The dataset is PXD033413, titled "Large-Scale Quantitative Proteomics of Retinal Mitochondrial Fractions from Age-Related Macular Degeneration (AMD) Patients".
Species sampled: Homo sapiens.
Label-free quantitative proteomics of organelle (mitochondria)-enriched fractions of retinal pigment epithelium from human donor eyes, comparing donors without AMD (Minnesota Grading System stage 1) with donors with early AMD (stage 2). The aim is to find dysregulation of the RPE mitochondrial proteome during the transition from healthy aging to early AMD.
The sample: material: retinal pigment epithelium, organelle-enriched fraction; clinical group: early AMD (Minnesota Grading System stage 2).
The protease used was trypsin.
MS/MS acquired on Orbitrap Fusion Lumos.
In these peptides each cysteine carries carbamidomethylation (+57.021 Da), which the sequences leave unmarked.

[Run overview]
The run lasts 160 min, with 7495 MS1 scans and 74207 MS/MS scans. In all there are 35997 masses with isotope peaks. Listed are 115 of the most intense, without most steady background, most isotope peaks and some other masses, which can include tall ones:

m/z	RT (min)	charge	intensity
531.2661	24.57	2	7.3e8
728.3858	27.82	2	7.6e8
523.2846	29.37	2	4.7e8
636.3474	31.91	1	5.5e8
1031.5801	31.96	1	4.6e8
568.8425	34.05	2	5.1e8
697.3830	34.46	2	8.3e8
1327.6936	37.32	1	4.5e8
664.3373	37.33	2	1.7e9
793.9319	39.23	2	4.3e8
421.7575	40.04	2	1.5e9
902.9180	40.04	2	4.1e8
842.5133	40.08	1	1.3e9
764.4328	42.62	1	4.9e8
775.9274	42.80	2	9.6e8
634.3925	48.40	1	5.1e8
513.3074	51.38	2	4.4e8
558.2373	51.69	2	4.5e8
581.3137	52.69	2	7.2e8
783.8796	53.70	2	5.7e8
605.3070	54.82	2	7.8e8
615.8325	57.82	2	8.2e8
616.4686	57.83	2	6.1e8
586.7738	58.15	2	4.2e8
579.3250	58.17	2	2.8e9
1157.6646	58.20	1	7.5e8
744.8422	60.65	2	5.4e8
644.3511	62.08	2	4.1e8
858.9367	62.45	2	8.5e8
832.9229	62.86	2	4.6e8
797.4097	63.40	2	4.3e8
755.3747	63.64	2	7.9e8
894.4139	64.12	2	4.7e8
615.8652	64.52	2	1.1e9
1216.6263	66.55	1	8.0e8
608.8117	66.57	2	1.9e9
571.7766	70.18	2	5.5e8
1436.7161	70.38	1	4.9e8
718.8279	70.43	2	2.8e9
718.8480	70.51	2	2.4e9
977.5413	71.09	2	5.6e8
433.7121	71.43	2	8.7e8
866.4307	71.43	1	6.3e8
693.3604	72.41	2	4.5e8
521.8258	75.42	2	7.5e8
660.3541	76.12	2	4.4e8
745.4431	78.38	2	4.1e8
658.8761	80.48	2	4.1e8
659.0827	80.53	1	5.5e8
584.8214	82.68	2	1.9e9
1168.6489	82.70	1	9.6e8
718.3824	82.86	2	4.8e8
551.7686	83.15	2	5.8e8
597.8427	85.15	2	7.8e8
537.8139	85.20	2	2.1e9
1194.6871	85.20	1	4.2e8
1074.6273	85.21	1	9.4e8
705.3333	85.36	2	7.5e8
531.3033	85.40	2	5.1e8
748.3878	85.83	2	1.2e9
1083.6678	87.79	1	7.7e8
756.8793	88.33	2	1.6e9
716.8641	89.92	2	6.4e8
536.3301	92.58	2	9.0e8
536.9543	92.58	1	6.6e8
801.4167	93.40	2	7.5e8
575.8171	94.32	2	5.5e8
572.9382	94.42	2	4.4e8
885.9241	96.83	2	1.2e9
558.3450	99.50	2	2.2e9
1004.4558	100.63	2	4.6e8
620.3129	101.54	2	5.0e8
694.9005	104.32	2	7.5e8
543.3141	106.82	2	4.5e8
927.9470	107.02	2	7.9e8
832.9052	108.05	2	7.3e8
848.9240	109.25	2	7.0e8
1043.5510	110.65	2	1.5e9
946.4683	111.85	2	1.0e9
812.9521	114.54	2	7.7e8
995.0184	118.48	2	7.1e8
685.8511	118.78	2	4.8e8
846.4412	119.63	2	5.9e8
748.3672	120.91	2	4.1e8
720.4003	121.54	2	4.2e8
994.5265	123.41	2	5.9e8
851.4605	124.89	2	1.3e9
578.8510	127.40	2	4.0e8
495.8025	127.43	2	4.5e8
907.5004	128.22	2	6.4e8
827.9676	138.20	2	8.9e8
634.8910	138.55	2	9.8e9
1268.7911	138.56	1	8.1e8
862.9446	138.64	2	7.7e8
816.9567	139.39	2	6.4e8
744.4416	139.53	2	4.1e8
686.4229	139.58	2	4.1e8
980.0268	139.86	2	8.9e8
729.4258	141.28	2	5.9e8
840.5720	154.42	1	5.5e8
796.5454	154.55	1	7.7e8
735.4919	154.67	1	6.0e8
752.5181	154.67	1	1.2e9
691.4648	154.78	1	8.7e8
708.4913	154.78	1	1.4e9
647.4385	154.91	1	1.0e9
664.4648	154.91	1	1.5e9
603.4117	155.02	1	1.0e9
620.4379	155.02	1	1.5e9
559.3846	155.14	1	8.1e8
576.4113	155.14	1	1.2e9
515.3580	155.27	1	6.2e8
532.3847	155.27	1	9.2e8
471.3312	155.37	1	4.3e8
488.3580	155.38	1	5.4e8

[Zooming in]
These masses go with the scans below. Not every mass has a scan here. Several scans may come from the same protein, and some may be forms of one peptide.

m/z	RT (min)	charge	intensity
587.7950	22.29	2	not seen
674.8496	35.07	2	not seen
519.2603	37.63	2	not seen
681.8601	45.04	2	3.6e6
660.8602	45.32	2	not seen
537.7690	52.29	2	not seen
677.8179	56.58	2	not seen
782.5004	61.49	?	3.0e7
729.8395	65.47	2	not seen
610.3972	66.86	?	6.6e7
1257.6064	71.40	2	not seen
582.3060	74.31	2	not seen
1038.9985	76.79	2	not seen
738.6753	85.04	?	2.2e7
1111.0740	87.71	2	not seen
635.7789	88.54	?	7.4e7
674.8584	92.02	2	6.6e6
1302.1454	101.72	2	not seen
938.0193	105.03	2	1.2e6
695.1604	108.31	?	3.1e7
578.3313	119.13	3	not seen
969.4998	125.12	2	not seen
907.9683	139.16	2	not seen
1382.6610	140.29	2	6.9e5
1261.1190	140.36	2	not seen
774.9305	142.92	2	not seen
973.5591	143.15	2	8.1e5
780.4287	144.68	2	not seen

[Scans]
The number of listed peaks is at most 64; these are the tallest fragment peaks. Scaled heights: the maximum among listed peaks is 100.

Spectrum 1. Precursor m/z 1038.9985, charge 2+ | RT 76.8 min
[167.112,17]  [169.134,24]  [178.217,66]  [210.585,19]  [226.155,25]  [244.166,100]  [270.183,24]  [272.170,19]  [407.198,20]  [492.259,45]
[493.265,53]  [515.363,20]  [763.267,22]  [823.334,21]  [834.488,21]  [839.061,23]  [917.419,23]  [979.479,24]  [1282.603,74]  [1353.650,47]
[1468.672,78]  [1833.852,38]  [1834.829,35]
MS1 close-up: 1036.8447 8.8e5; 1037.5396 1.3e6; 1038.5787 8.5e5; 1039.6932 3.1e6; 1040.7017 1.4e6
Peak assignments:
y2	244.17
b16	1833.85
y2-H2O	226.16
b16 2+	917.42
Suggested sequence: DFMRQ[+0.9840]AGEVTFADAHRPK, possible; DFMRQAGEVTFADAHRPK as its M+1 isotope, unlikely
Deamidation and a 13C precursor both add about 1 Da.

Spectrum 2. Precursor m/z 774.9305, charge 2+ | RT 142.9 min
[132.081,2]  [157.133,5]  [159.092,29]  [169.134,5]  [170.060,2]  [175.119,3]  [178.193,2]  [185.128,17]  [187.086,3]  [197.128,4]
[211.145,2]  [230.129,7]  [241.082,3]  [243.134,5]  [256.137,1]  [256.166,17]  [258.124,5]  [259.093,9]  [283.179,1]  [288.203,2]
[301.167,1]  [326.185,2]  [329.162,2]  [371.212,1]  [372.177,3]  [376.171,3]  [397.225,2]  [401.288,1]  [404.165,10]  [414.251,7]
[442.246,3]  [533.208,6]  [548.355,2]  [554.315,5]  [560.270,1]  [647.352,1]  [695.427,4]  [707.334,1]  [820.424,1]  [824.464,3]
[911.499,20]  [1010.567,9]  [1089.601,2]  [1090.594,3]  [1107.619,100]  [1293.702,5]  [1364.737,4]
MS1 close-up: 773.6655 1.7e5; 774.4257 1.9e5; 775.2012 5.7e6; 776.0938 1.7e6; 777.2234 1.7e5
Peak assignments:
y9	1107.62
immonium W	159.09
y7	911.50
b2	185.13
b3	256.17
y8	1010.57
a4	414.25
int AW-CO	230.13
int AW	258.12
int PV-CO	169.13
y10	1293.70
y9 2+	554.32
a2	157.13
y5	695.43
y11	1364.74
int PV	197.13
y1	175.12
b4	442.25
y6	824.46
y9-NH3	1090.59
y4	548.36
int AAW	329.16
y2	288.20
y9-H2O	1089.60
y3	401.29
y10 2+	647.35
int PVSEF	560.27
Suggested sequence: IAAWPVSEFFLIR, confident

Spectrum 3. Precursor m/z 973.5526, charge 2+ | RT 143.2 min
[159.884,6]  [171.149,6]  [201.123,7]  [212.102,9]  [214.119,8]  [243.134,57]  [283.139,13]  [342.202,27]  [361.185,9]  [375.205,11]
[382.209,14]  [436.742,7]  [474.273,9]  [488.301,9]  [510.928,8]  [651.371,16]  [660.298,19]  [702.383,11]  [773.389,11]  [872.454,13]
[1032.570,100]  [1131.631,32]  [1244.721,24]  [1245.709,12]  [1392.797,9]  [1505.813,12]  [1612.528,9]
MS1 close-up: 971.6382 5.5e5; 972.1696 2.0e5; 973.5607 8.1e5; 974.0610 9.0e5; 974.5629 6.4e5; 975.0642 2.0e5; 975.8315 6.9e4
Peak assignments: nothing assigned
Suggested sequence: no reliable match

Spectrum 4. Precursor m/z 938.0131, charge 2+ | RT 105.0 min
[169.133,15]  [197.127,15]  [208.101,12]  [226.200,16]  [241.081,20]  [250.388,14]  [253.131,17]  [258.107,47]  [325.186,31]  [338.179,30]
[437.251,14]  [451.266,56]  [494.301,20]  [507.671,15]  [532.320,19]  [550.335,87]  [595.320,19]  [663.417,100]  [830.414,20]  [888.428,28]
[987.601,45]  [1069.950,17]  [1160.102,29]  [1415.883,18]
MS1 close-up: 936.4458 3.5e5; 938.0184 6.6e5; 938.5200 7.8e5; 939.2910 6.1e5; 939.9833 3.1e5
Peak assignments:
b6	663.42
b5	550.34
b4	451.27
y2-H2O	258.11
b9	987.60
int PVQ	325.19
b3	338.18
y8	888.43
b9 2+	494.30
b5-H2O	532.32
int PV-CO	169.13
int PV	197.13
int SHLV	437.25
Suggested sequence: ISHLVLPVQPVSSIEEQ, probable

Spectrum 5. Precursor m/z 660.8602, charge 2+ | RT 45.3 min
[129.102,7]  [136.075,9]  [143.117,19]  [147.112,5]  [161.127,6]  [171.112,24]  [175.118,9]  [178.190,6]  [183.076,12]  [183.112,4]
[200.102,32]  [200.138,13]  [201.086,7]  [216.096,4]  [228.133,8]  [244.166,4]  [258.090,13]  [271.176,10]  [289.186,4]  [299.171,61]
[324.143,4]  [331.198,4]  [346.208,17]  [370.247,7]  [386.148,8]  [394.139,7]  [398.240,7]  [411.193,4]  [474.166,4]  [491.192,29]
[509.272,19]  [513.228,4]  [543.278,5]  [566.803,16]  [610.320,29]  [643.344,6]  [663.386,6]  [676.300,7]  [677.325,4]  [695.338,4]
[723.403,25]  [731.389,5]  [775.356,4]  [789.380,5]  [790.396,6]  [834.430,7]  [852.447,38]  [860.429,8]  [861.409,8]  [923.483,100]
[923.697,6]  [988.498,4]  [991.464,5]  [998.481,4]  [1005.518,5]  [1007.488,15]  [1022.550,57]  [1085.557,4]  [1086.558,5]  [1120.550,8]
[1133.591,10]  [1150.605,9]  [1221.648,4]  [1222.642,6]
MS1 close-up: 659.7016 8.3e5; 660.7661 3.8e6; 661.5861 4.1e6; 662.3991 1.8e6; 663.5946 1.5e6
Peak assignments: nothing assigned
Suggested sequence: not identified

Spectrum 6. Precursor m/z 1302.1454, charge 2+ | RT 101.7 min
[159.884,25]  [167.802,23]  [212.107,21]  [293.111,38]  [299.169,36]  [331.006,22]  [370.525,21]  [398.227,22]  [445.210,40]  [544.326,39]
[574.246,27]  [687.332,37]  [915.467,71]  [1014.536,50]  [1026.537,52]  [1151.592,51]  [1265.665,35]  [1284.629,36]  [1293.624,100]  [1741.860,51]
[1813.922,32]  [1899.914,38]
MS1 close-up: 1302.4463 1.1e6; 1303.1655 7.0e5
Peak assignments:
precursor-NH3 2+	1293.62
y8	915.47
y10	1151.59
y15	1741.86
y9	1014.54
b4-NH3	445.21
y4	544.33
y17	1899.91
int YE	293.11
b6-NH3	687.33
b3	299.17
b5-NH3	574.25
Suggested sequence: QGLYELSASNFELHVAQGDHFIK, probable

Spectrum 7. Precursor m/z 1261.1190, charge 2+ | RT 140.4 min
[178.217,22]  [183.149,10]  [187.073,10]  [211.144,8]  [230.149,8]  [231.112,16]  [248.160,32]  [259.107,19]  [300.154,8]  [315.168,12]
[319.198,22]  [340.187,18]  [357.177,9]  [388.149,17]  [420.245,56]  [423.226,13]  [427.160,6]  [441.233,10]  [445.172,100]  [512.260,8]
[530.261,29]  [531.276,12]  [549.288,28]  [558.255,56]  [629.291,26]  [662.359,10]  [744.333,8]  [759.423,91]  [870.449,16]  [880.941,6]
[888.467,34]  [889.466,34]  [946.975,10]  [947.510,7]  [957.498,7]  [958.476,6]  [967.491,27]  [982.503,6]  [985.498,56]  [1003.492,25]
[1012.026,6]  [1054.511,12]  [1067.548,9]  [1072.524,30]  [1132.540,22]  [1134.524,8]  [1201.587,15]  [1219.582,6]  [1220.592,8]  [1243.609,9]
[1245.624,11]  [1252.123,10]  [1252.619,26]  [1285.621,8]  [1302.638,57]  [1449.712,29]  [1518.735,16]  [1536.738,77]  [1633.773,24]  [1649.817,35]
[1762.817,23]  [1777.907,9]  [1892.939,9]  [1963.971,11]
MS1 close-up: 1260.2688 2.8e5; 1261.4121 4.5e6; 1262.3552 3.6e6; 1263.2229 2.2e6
Peak assignments:
b4	445.17
y7	759.42
y14	1536.74
y12	1302.64
b9	985.50
b5	558.26
y4	420.25
y15	1649.82
y16 2+	889.47
y8	888.47
y2	248.16
b10	1072.52
a5	530.26
y13	1449.71
y5	549.29
b9-H2O	967.49
precursor-NH3 2+	1252.62
b6	629.29
y9	1003.49
b15	1633.77
b16	1762.82
y10	1132.54
y3	319.20
b2	259.11
int EPL	340.19
b3	388.15
a2	231.11
b14	1518.74
y8-H2O	870.45
b11-H2O	1201.59
b10-H2O	1054.51
y5-H2O	531.28
int ADK	315.17
y11	1245.62
y18	1963.97
int PLET	441.23
y17 2+	946.98
int PL-CO	183.15
precursor-H2O 2+	1252.12
int EG	187.07
y20 2+	1067.55
y17	1892.94
y16	1777.91
int GLAD	357.18
y2-H2O	230.15
int PL	211.14
int EGL	300.15
y12-NH3	1285.62
a9	957.50
y18 2+	982.50
b4-H2O	427.16
y16-NH3 2+	880.94
Suggested sequence: [-17.0265]-QFEGLADKLSFGLEDEPLETATK, confident

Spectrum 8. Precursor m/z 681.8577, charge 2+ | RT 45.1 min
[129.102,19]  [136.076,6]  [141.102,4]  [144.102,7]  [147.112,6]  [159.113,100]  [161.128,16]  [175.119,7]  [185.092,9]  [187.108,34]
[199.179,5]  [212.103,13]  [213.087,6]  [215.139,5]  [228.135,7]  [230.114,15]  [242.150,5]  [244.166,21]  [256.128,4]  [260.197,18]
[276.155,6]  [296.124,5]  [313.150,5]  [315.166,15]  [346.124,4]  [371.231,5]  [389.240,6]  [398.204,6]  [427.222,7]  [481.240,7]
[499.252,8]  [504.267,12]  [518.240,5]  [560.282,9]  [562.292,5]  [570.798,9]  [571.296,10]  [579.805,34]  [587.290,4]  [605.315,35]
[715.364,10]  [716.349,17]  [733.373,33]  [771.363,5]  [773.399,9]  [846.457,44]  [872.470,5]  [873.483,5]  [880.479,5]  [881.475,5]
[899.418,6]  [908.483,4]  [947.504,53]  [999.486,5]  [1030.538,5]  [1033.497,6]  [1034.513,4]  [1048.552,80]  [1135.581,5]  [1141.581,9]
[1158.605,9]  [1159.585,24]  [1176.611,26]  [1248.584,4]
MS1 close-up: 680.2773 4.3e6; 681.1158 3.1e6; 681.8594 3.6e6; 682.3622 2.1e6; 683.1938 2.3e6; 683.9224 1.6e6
Peak assignments:
a2	159.11
y9	1048.55
y8	947.50
y7	846.46
y5	605.32
y10-H2O 2+	579.81
b2	187.11
y6	733.37
y10	1176.61
y10-NH3	1159.59
y1-H2O	129.10
y6-NH3	716.35
b3	315.17
int QT	230.11
int QT-H2O	212.10
y4	504.27
y6-H2O	715.36
y10-H2O	1158.61
b5-H2O	499.25
int VQ	228.14
y3	389.24
b4-H2O	398.20
y1	147.11
y9-H2O	1030.54
y3-H2O	371.23
int TL	215.14
int LQ	242.15
Suggested sequence: SVQTTLQTDE[+14.0157]VK, unlikely; SVQTTLQTDEVK[+14.0157], unlikely
Localization is not certain.

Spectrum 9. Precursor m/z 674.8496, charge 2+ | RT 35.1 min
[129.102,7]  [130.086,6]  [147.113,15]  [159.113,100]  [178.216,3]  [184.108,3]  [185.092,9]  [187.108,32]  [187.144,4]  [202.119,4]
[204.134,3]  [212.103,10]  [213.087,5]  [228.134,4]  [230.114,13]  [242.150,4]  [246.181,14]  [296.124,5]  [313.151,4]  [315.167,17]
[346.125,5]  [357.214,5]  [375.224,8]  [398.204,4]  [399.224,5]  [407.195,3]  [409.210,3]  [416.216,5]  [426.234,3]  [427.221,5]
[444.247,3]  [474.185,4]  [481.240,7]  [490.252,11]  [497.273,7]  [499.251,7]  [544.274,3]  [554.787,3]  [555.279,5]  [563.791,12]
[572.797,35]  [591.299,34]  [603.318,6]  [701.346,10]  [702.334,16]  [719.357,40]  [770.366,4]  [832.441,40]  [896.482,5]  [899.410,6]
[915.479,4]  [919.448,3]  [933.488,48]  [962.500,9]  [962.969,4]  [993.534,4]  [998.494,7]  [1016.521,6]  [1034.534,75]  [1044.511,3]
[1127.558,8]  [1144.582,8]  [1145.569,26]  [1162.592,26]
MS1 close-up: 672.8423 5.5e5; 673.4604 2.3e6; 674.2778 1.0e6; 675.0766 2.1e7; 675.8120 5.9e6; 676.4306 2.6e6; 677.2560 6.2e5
Peak assignments:
a2	159.11
y9	1034.53
y8	933.49
y7	832.44
y6	719.36
y10-H2O 2+	572.80
y5	591.30
b2	187.11
y10	1162.59
y10-NH3	1145.57
b3	315.17
y6-NH3	702.33
y1	147.11
y2	246.18
int QT	230.11
y4	490.25
int QT-H2O	212.10
y6-H2O	701.35
y3	375.22
y10-H2O	1144.58
b5-H2O	499.25
y1-H2O	129.10
y9-H2O	1016.52
y1-NH3	130.09
y3-H2O	357.21
b4	416.22
int TDE	346.13
int VQ	228.13
b4-H2O	398.20
int QTDE	474.19
y8-H2O	915.48
int LQ	242.15
int QT-CO	202.12
int QTTL	444.25
Suggested sequence: SVQTTLQTDEVK, confident

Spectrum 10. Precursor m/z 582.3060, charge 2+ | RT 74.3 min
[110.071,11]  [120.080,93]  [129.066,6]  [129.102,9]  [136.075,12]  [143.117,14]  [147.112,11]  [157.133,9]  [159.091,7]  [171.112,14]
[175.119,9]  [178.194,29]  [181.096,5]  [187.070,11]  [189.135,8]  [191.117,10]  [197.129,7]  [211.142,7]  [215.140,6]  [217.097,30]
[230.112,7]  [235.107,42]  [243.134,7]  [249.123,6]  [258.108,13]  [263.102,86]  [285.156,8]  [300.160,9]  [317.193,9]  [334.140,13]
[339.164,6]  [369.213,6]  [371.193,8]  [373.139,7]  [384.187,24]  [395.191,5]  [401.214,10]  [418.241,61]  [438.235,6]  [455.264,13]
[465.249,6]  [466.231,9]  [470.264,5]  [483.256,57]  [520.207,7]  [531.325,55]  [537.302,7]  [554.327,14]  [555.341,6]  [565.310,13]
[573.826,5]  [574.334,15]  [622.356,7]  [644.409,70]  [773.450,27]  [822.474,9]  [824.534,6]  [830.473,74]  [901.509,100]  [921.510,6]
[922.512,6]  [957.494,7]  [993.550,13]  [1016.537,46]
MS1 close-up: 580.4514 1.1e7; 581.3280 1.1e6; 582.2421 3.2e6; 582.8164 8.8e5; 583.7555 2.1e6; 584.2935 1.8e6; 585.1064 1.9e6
Peak assignments:
y8	901.51
immonium F	120.08
b2	263.10
y7	830.47
y5	644.41
y3	418.24
y4	531.33
y9	1016.54
a2	235.11
y6	773.45
b3	334.14
int AGE	258.11
int DA	187.07
y3-NH3	401.21
y2	317.19
int AGEL	371.19
y1	189.14
int EL	243.13
int TQ	230.11
int IT-H2O	197.13
b5	520.21
int IT	215.14
int AG	129.07
Suggested sequence: FDAGELITQR[+14.0157], probable

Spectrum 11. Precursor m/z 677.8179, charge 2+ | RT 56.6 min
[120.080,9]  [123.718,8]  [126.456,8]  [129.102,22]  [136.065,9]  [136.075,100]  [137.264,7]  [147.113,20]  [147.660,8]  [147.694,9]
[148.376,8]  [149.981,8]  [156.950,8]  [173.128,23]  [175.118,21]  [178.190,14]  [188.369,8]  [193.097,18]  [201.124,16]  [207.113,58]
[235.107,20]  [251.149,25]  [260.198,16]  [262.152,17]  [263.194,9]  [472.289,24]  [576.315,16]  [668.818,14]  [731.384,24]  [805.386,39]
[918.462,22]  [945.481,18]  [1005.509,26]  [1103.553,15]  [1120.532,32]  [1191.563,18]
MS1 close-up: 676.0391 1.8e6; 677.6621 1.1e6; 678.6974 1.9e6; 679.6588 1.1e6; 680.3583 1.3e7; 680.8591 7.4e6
Peak assignments:
immonium Y	136.08
a2	207.11
y7	805.39
y10	1120.53
y9	1005.51
int SL-CO	173.13
y8	918.46
y1-H2O	129.10
y1	147.11
b2	235.11
y11	1191.56
int SL	201.12
y2	260.20
y5	576.32
precursor-H2O 2+	668.82
Suggested sequence: YADSLNDANMLK, confident

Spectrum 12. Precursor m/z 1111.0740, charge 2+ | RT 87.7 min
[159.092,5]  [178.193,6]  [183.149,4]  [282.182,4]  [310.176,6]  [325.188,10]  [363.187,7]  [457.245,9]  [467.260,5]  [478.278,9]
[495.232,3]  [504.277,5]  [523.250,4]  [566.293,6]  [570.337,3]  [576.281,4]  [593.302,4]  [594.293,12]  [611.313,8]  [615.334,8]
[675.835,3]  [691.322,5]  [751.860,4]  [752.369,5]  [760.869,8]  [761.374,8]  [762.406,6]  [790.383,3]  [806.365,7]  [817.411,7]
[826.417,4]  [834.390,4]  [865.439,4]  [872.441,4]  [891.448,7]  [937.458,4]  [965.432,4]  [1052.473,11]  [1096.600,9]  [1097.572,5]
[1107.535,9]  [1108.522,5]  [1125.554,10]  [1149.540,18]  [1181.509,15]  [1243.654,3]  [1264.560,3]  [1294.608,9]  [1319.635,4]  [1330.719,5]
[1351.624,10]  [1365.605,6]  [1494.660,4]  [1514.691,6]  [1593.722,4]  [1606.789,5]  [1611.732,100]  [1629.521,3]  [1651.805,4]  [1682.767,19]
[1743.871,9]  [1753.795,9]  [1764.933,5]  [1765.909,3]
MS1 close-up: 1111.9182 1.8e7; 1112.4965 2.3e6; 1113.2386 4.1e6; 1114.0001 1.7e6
Peak assignments:
b10	1125.55
b5	478.28
b10-H2O	1107.54
y10	1096.60
y3	457.25
y15	1743.87
b15-H2O 2+ isotope	761.37
b6	615.33
b15-H2O 2+	760.87
b16-H2O 2+	817.41
b8	891.45
y2	310.18
b7	762.41
y14	1606.79
y12	1330.72
b17	1764.93
b16 2+	826.42
y15 2+	872.44
b16	1651.81
b13 2+	675.84
y11	1243.65
y4	570.34
Suggested sequence: AAVVHHFESFPAGSTLIFYK, confident
Likely interfering peptide: GSPLNAAPYGIESMSQDTEVR, charge 2, m/z 1111.52; its peaks: y4 504.28, b7 611.31, y7 834.39, y8 965.43, y9 1052.47, y10 1181.51, y12 1351.62, y13 1514.69, y14 1611.73, y15 1682.77

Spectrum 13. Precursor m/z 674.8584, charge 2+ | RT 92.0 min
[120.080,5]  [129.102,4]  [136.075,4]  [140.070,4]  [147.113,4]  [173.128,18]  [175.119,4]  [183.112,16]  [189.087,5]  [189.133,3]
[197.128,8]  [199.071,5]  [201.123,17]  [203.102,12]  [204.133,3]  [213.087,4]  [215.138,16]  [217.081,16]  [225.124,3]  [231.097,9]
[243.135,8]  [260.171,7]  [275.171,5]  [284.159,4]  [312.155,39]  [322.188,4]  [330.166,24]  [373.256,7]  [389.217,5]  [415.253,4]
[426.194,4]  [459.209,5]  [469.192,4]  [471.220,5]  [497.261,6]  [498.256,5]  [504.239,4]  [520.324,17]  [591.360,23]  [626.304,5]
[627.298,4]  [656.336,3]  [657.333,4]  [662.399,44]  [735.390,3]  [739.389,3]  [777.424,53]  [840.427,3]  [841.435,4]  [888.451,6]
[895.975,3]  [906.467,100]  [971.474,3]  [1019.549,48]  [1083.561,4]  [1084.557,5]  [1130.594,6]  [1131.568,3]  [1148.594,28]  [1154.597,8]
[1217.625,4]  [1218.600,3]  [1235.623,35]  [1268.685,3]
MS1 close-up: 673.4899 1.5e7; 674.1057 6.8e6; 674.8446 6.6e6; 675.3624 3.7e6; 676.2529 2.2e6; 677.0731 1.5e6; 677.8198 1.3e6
Peak assignments:
y8	906.47
y7	777.42
y9	1019.55
y6	662.40
b3-H2O	312.16
y11	1235.62
y10	1148.59
b3	330.17
y5	591.36
a2	173.13
y4	520.32
b2	201.12
int EI-CO	215.14
b2-H2O	183.11
int SE	217.08
int EI	243.14
y2	260.17
y3	373.26
y8-H2O	888.45
int SE-H2O	199.07
y7 2+	389.22
int SEIE	459.21
immonium F	120.08
int SE-CO	189.09
y11-H2O	1217.63
int EI-H2O	225.12
y10-NH3	1131.57
y11-NH3	1218.60
y1	189.13
Suggested sequence: ISEIEDAAFLAR[+14.0157], probable

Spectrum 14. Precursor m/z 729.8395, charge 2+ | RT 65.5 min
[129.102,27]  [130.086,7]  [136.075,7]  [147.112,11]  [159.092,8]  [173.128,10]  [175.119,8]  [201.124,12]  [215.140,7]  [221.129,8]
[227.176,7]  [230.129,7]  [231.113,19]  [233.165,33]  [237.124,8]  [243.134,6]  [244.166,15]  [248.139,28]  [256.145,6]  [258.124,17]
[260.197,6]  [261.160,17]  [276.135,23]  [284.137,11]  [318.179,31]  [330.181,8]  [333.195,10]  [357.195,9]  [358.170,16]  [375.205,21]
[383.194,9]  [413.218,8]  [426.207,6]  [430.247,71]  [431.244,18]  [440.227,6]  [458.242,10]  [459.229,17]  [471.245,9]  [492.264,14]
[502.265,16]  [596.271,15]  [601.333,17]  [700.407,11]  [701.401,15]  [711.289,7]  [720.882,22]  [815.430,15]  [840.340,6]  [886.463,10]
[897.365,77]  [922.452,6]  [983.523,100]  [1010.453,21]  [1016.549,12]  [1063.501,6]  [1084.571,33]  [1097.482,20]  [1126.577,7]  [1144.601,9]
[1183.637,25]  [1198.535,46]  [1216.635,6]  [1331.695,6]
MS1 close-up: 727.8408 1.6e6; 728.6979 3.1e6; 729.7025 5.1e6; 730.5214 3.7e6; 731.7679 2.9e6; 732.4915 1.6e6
Peak assignments:
y7	897.37
y10	1198.54
a2	233.17
y2	318.18
y8	1010.45
y9	1097.48
b2	261.16
b6-H2O	601.33
y4	596.27
y1	175.12
y5	711.29
immonium Y	136.08
y6	840.34
Suggested sequence: IFTSIGEDYDE[+14.0157]R, probable

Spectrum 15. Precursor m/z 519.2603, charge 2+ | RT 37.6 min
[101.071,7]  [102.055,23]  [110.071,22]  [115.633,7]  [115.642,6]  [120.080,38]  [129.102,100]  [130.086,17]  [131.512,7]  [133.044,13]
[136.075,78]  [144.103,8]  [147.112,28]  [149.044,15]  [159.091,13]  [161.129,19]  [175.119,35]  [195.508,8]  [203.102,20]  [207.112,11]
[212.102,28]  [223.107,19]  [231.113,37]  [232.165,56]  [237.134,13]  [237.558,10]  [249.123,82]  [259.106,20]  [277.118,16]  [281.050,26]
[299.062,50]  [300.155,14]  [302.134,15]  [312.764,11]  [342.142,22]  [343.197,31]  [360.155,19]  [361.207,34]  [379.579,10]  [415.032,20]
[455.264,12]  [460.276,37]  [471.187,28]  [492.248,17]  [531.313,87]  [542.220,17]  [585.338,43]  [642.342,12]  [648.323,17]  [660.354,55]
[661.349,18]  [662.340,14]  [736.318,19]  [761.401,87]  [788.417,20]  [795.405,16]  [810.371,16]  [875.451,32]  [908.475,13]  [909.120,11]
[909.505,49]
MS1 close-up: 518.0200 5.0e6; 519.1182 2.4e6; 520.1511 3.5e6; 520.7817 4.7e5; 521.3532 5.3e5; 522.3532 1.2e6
Peak assignments:
y1-H2O	129.10
y7	761.40
y5	531.31
a2	249.12
y6	660.35
immonium F	120.08
y4	460.28
y3	361.21
y3-H2O	343.20
y1	147.11
a1	102.06
b2-H2O	259.11
b3-H2O	360.16
y1-NH3	130.09
b2	277.12
int TEA	302.13
int EAV	300.16
y8	908.48
y6-H2O	642.34
Suggested sequence: EFTEAVE[+14.0157]AK, unlikely

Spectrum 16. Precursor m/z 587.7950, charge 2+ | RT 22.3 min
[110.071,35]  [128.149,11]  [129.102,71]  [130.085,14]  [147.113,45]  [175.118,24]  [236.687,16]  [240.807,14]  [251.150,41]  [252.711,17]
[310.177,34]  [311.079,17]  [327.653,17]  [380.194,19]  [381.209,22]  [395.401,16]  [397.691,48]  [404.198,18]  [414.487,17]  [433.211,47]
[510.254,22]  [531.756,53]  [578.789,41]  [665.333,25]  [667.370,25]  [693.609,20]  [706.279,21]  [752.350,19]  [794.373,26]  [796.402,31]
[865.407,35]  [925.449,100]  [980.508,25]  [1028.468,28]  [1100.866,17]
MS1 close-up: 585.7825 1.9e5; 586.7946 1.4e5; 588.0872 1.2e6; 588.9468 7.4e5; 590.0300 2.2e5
Peak assignments:
y1-H2O	129.10
b6 2+	397.69
b7 2+	433.21
y1	147.11
int LH	251.15
precursor-H2O 2+	578.79
b7	865.41
immonium H	110.07
y2	310.18
b8	1028.47
b6	794.37
b5	665.33
y4	510.25
y3	381.21
y1-NH3	130.09
Suggested sequence: ERELHEAYK, confident

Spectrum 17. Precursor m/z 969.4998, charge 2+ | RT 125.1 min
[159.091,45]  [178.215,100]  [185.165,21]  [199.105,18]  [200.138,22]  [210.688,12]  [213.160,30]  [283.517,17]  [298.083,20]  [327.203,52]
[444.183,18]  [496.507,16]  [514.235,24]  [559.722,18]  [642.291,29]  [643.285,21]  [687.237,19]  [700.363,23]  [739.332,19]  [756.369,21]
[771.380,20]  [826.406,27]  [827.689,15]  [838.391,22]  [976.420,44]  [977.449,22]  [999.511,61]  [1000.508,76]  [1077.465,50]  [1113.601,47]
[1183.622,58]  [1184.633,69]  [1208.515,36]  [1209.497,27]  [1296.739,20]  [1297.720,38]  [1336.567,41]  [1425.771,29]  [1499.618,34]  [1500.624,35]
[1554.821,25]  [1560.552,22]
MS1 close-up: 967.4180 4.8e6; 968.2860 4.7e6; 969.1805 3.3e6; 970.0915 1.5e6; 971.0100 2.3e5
Peak assignments:
y9 isotope	1000.51
y11 isotope	1184.63
y9	999.51
y11	1183.62
immonium W	159.09
b5	642.29
b7	826.41
b4	514.24
y6	700.36
b15-NH3 2+	838.39
y12	1296.74
b2	199.11
Suggested sequence: PTWEQLALGLEHSETVK, probable

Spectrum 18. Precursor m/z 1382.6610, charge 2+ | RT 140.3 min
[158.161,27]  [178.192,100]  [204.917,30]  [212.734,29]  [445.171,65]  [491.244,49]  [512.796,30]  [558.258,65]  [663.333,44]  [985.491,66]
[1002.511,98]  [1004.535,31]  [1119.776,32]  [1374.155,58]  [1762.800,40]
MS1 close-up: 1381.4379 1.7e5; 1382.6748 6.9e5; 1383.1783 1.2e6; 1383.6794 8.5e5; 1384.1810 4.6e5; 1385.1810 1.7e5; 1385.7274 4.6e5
Relative to scan 7, the neutral mass is about 243.08 Da heavier. Recurring here: that scan's b4, b5, b9 and b16. Shifted by that mass: that scan's y2 to 491.24 (y4 here), y4 to 663.33 (y6 here), y7 to 1002.51 (y9 here).
Peak assignments:
y9	1002.51
b9	985.49
b4	445.17
b5	558.26
precursor-NH3 2+	1374.16
y4	491.24
y6	663.33
b16	1762.80
Suggested sequence: [-17.0265]-QFEGLADKLSFGLEDEPLETATKEN, probable

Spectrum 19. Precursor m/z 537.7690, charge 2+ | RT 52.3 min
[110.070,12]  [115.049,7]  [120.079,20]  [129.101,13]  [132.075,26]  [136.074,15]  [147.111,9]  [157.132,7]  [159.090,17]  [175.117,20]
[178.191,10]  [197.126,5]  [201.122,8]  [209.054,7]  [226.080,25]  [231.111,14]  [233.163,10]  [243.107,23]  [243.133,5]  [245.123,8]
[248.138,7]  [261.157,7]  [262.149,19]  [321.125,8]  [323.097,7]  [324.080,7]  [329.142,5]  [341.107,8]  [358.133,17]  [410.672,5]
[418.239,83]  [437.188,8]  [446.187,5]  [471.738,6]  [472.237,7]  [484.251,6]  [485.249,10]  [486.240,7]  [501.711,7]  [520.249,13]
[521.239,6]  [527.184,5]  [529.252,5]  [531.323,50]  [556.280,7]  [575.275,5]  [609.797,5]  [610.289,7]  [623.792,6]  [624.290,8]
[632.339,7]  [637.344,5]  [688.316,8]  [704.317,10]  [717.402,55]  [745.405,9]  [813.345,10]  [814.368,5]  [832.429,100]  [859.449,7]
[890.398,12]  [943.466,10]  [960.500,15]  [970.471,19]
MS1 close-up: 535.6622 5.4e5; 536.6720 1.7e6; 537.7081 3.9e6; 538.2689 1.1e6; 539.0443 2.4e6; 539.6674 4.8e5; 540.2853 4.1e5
Peak assignments:
y7	832.43
y4	418.24
y6	717.40
y5	531.32
b2-NH3	226.08
b2	243.11
y1	175.12
y2	262.15
immonium W	159.09
b3	358.13
y8-NH3	943.47
b3-NH3	341.11
y2-NH3	245.12
y8-NH3 2+	472.24
y8-H2O 2+	471.74
precursor-NH3 2+	529.25
b4-NH3	527.18
Suggested sequence: NQDWLGVSR, confident

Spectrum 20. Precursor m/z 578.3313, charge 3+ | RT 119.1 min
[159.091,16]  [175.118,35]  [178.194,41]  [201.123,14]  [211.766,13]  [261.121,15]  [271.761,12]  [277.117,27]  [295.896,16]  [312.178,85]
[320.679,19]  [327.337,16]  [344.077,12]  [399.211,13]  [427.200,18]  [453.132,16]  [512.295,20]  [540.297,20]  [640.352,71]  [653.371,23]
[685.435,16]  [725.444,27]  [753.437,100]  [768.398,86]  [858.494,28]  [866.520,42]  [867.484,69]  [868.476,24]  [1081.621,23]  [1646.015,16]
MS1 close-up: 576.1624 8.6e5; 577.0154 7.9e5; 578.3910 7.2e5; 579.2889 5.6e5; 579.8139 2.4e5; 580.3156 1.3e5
Peak assignments:
b7	753.44
y6	768.40
y2	312.18
b6	640.35
b8	866.52
y1	175.12
a7	725.44
y5	653.37
b5	512.30
b6 2+	320.68
y3	427.20
b4	399.21
Suggested sequence: RQGGIQLLVDLLDHR, confident

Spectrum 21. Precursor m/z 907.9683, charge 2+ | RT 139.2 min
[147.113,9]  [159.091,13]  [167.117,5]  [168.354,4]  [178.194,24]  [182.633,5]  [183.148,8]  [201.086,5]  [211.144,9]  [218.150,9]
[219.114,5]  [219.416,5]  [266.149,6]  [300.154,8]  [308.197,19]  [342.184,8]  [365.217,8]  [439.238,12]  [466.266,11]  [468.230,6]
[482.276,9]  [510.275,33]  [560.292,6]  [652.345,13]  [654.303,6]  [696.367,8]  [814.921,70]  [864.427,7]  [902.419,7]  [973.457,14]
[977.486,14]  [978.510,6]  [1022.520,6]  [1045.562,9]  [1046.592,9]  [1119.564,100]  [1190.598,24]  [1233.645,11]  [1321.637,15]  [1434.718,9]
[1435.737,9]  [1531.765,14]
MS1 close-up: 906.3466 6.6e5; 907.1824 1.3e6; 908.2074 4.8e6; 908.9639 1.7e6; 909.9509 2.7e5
Peak assignments:
y9	1119.56
y14 2+	814.92
int PPLMA	510.28
y10	1190.60
int PPL	308.20
y11	1321.64
y13	1531.77
y5	652.35
immonium W	159.09
int PPLM	439.24
y4	466.27
y1	147.11
y2	218.15
int PL	211.14
y12	1434.72
int PL-CO	183.15
b7	696.37
y3	365.22
int PLM	342.18
int PPCIW	654.30
y8	1022.52
y9 2+	560.29
b3-H2O	266.15
int PPCI	468.23
int FA	219.11
Suggested sequence: VSPPLMAPPCIWTFAK, confident

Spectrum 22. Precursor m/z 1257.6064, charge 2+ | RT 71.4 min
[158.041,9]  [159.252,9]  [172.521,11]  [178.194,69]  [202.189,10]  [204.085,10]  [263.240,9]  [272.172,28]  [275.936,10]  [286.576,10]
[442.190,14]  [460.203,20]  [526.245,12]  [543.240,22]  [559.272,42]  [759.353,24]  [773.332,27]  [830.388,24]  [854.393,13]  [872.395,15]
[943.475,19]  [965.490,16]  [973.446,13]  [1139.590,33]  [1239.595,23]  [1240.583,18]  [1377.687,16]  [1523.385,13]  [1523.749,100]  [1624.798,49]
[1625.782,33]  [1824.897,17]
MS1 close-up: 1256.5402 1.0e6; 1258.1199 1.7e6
Peak assignments:
y15	1523.75
y16	1624.80
y5	559.27
y11	1139.59
b8-H2O	773.33
y7	759.35
y8	830.39
b6-H2O	543.24
b5	460.20
y9	943.48
y18	1824.90
b9-H2O	872.40
b5-H2O	442.19
b10-H2O	973.45
Suggested sequence: TETGATETVTPSEAPVLAAEPEADK, probable

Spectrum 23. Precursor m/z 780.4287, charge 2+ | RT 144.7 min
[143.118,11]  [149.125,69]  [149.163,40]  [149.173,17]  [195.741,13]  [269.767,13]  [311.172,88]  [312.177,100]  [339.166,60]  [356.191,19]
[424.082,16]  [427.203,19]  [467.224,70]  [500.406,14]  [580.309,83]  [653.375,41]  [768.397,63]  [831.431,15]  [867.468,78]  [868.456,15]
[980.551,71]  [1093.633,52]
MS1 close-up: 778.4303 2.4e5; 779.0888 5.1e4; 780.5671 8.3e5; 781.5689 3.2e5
Compared with scan 20, this peptide measures about 173.13 Da lighter. Recurring here: that scan's y2, y3, y5 and y6. Shifted by that mass: that scan's b5 to 339.17 (b4 here), b6 to 467.22 (b5 here), b7 to 580.31 (b6 here).
Peak assignments:
y2	312.18
a4	311.17
b6	580.31
y7	867.47
y8	980.55
b5	467.22
y6	768.40
b4	339.17
y9	1093.63
y5	653.38
int GGIQ	356.19
y3	427.20
Suggested sequence: [-17.0265]-QGGIQLLVDLLDHR, confident

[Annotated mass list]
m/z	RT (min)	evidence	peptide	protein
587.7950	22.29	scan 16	ERELHEAYK	LIMCH1
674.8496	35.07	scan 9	SVQTTLQTDEVK	ERLIN2 (or a close relative)
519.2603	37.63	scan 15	EFTEAVE[+14.0157]AK (only a guess)	PHB1, if the peptide is right
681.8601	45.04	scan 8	SVQTTLQTDE[+14.0157]VK (only a guess)	ERLIN2 (or a close relative), if the peptide is right
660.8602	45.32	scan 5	unknown	-
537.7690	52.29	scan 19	NQDWLGVSR	PMEL
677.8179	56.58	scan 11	YADSLNDANMLK	MYO5C
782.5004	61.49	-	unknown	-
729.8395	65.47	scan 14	IFTSIGEDYDE[+14.0157]R	PHB1
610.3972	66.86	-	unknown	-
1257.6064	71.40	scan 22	TETGATETVTPSEAPVLAAEPEADK	TXNDC5
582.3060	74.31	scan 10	FDAGELITQR[+14.0157]	PHB1
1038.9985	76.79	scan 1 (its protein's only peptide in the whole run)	DFMRQ[+0.9840]AGEVTFADAHRPK (only a guess)	SRSF5, if the peptide is right (rests on one peptide)
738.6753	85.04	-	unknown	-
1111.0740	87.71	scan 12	AAVVHHFESFPAGSTLIFYK	TOR1AIP2
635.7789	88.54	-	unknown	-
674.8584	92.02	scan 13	ISEIEDAAFLAR[+14.0157]	ERLIN2 (or a close relative)
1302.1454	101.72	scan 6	QGLYELSASNFELHVAQGDHFIK	TXNDC5
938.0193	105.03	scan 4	ISHLVLPVQPVSSIEEQ	TOR1AIP2
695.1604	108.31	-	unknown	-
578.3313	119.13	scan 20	RQGGIQLLVDLLDHR	CTNND2
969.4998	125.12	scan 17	PTWEQLALGLEHSETVK	TXNDC5
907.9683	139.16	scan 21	VSPPLMAPPCIWTFAK	TMED8
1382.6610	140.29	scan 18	[-17.0265]-QFEGLADKLSFGLEDEPLETATKEN	ERLIN2
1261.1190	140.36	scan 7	[-17.0265]-QFEGLADKLSFGLEDEPLETATK	ERLIN2
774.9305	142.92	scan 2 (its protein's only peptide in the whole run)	IAAWPVSEFFLIR	DOLPP1 (rests on one peptide)
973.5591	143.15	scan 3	unknown	-
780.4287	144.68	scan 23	[-17.0265]-QGGIQLLVDLLDHR	CTNND2

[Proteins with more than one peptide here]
- Scans 4 and 12: 2 peptides of Torsin-1A-interacting protein 2 (TOR1AIP2, Q8NFQ8). These scans cover residues 361-380 and 450-466 of its 470 residues.
- Scans 6, 17 and 22: 3 peptides of Thioredoxin domain-containing protein 5 (TXNDC5, Q8NBS9). These scans cover residues 189-211, 225-241 and 297-321 of its 432 residues.
- Scans 7, 9, 13 and 18: 4 peptides of Erlin-2 (ERLIN2, O94905). These scans cover residues 61-72, 242-253 and 315-339 of its 339 residues. 2 of the peptides could also come from a close relative. Scan 8 may belong here too.
- Scans 10 and 14: 2 peptides of Prohibitin 1 (PHB1, P35232). These scans cover residues 106-117 and 134-143 of its 272 residues. Scan 15 may belong here too.
- Scans 20 and 23: 2 peptides of Catenin delta-2 (CTNND2, Q9UQB3). These scans cover residues 590-604 of its 1225 residues.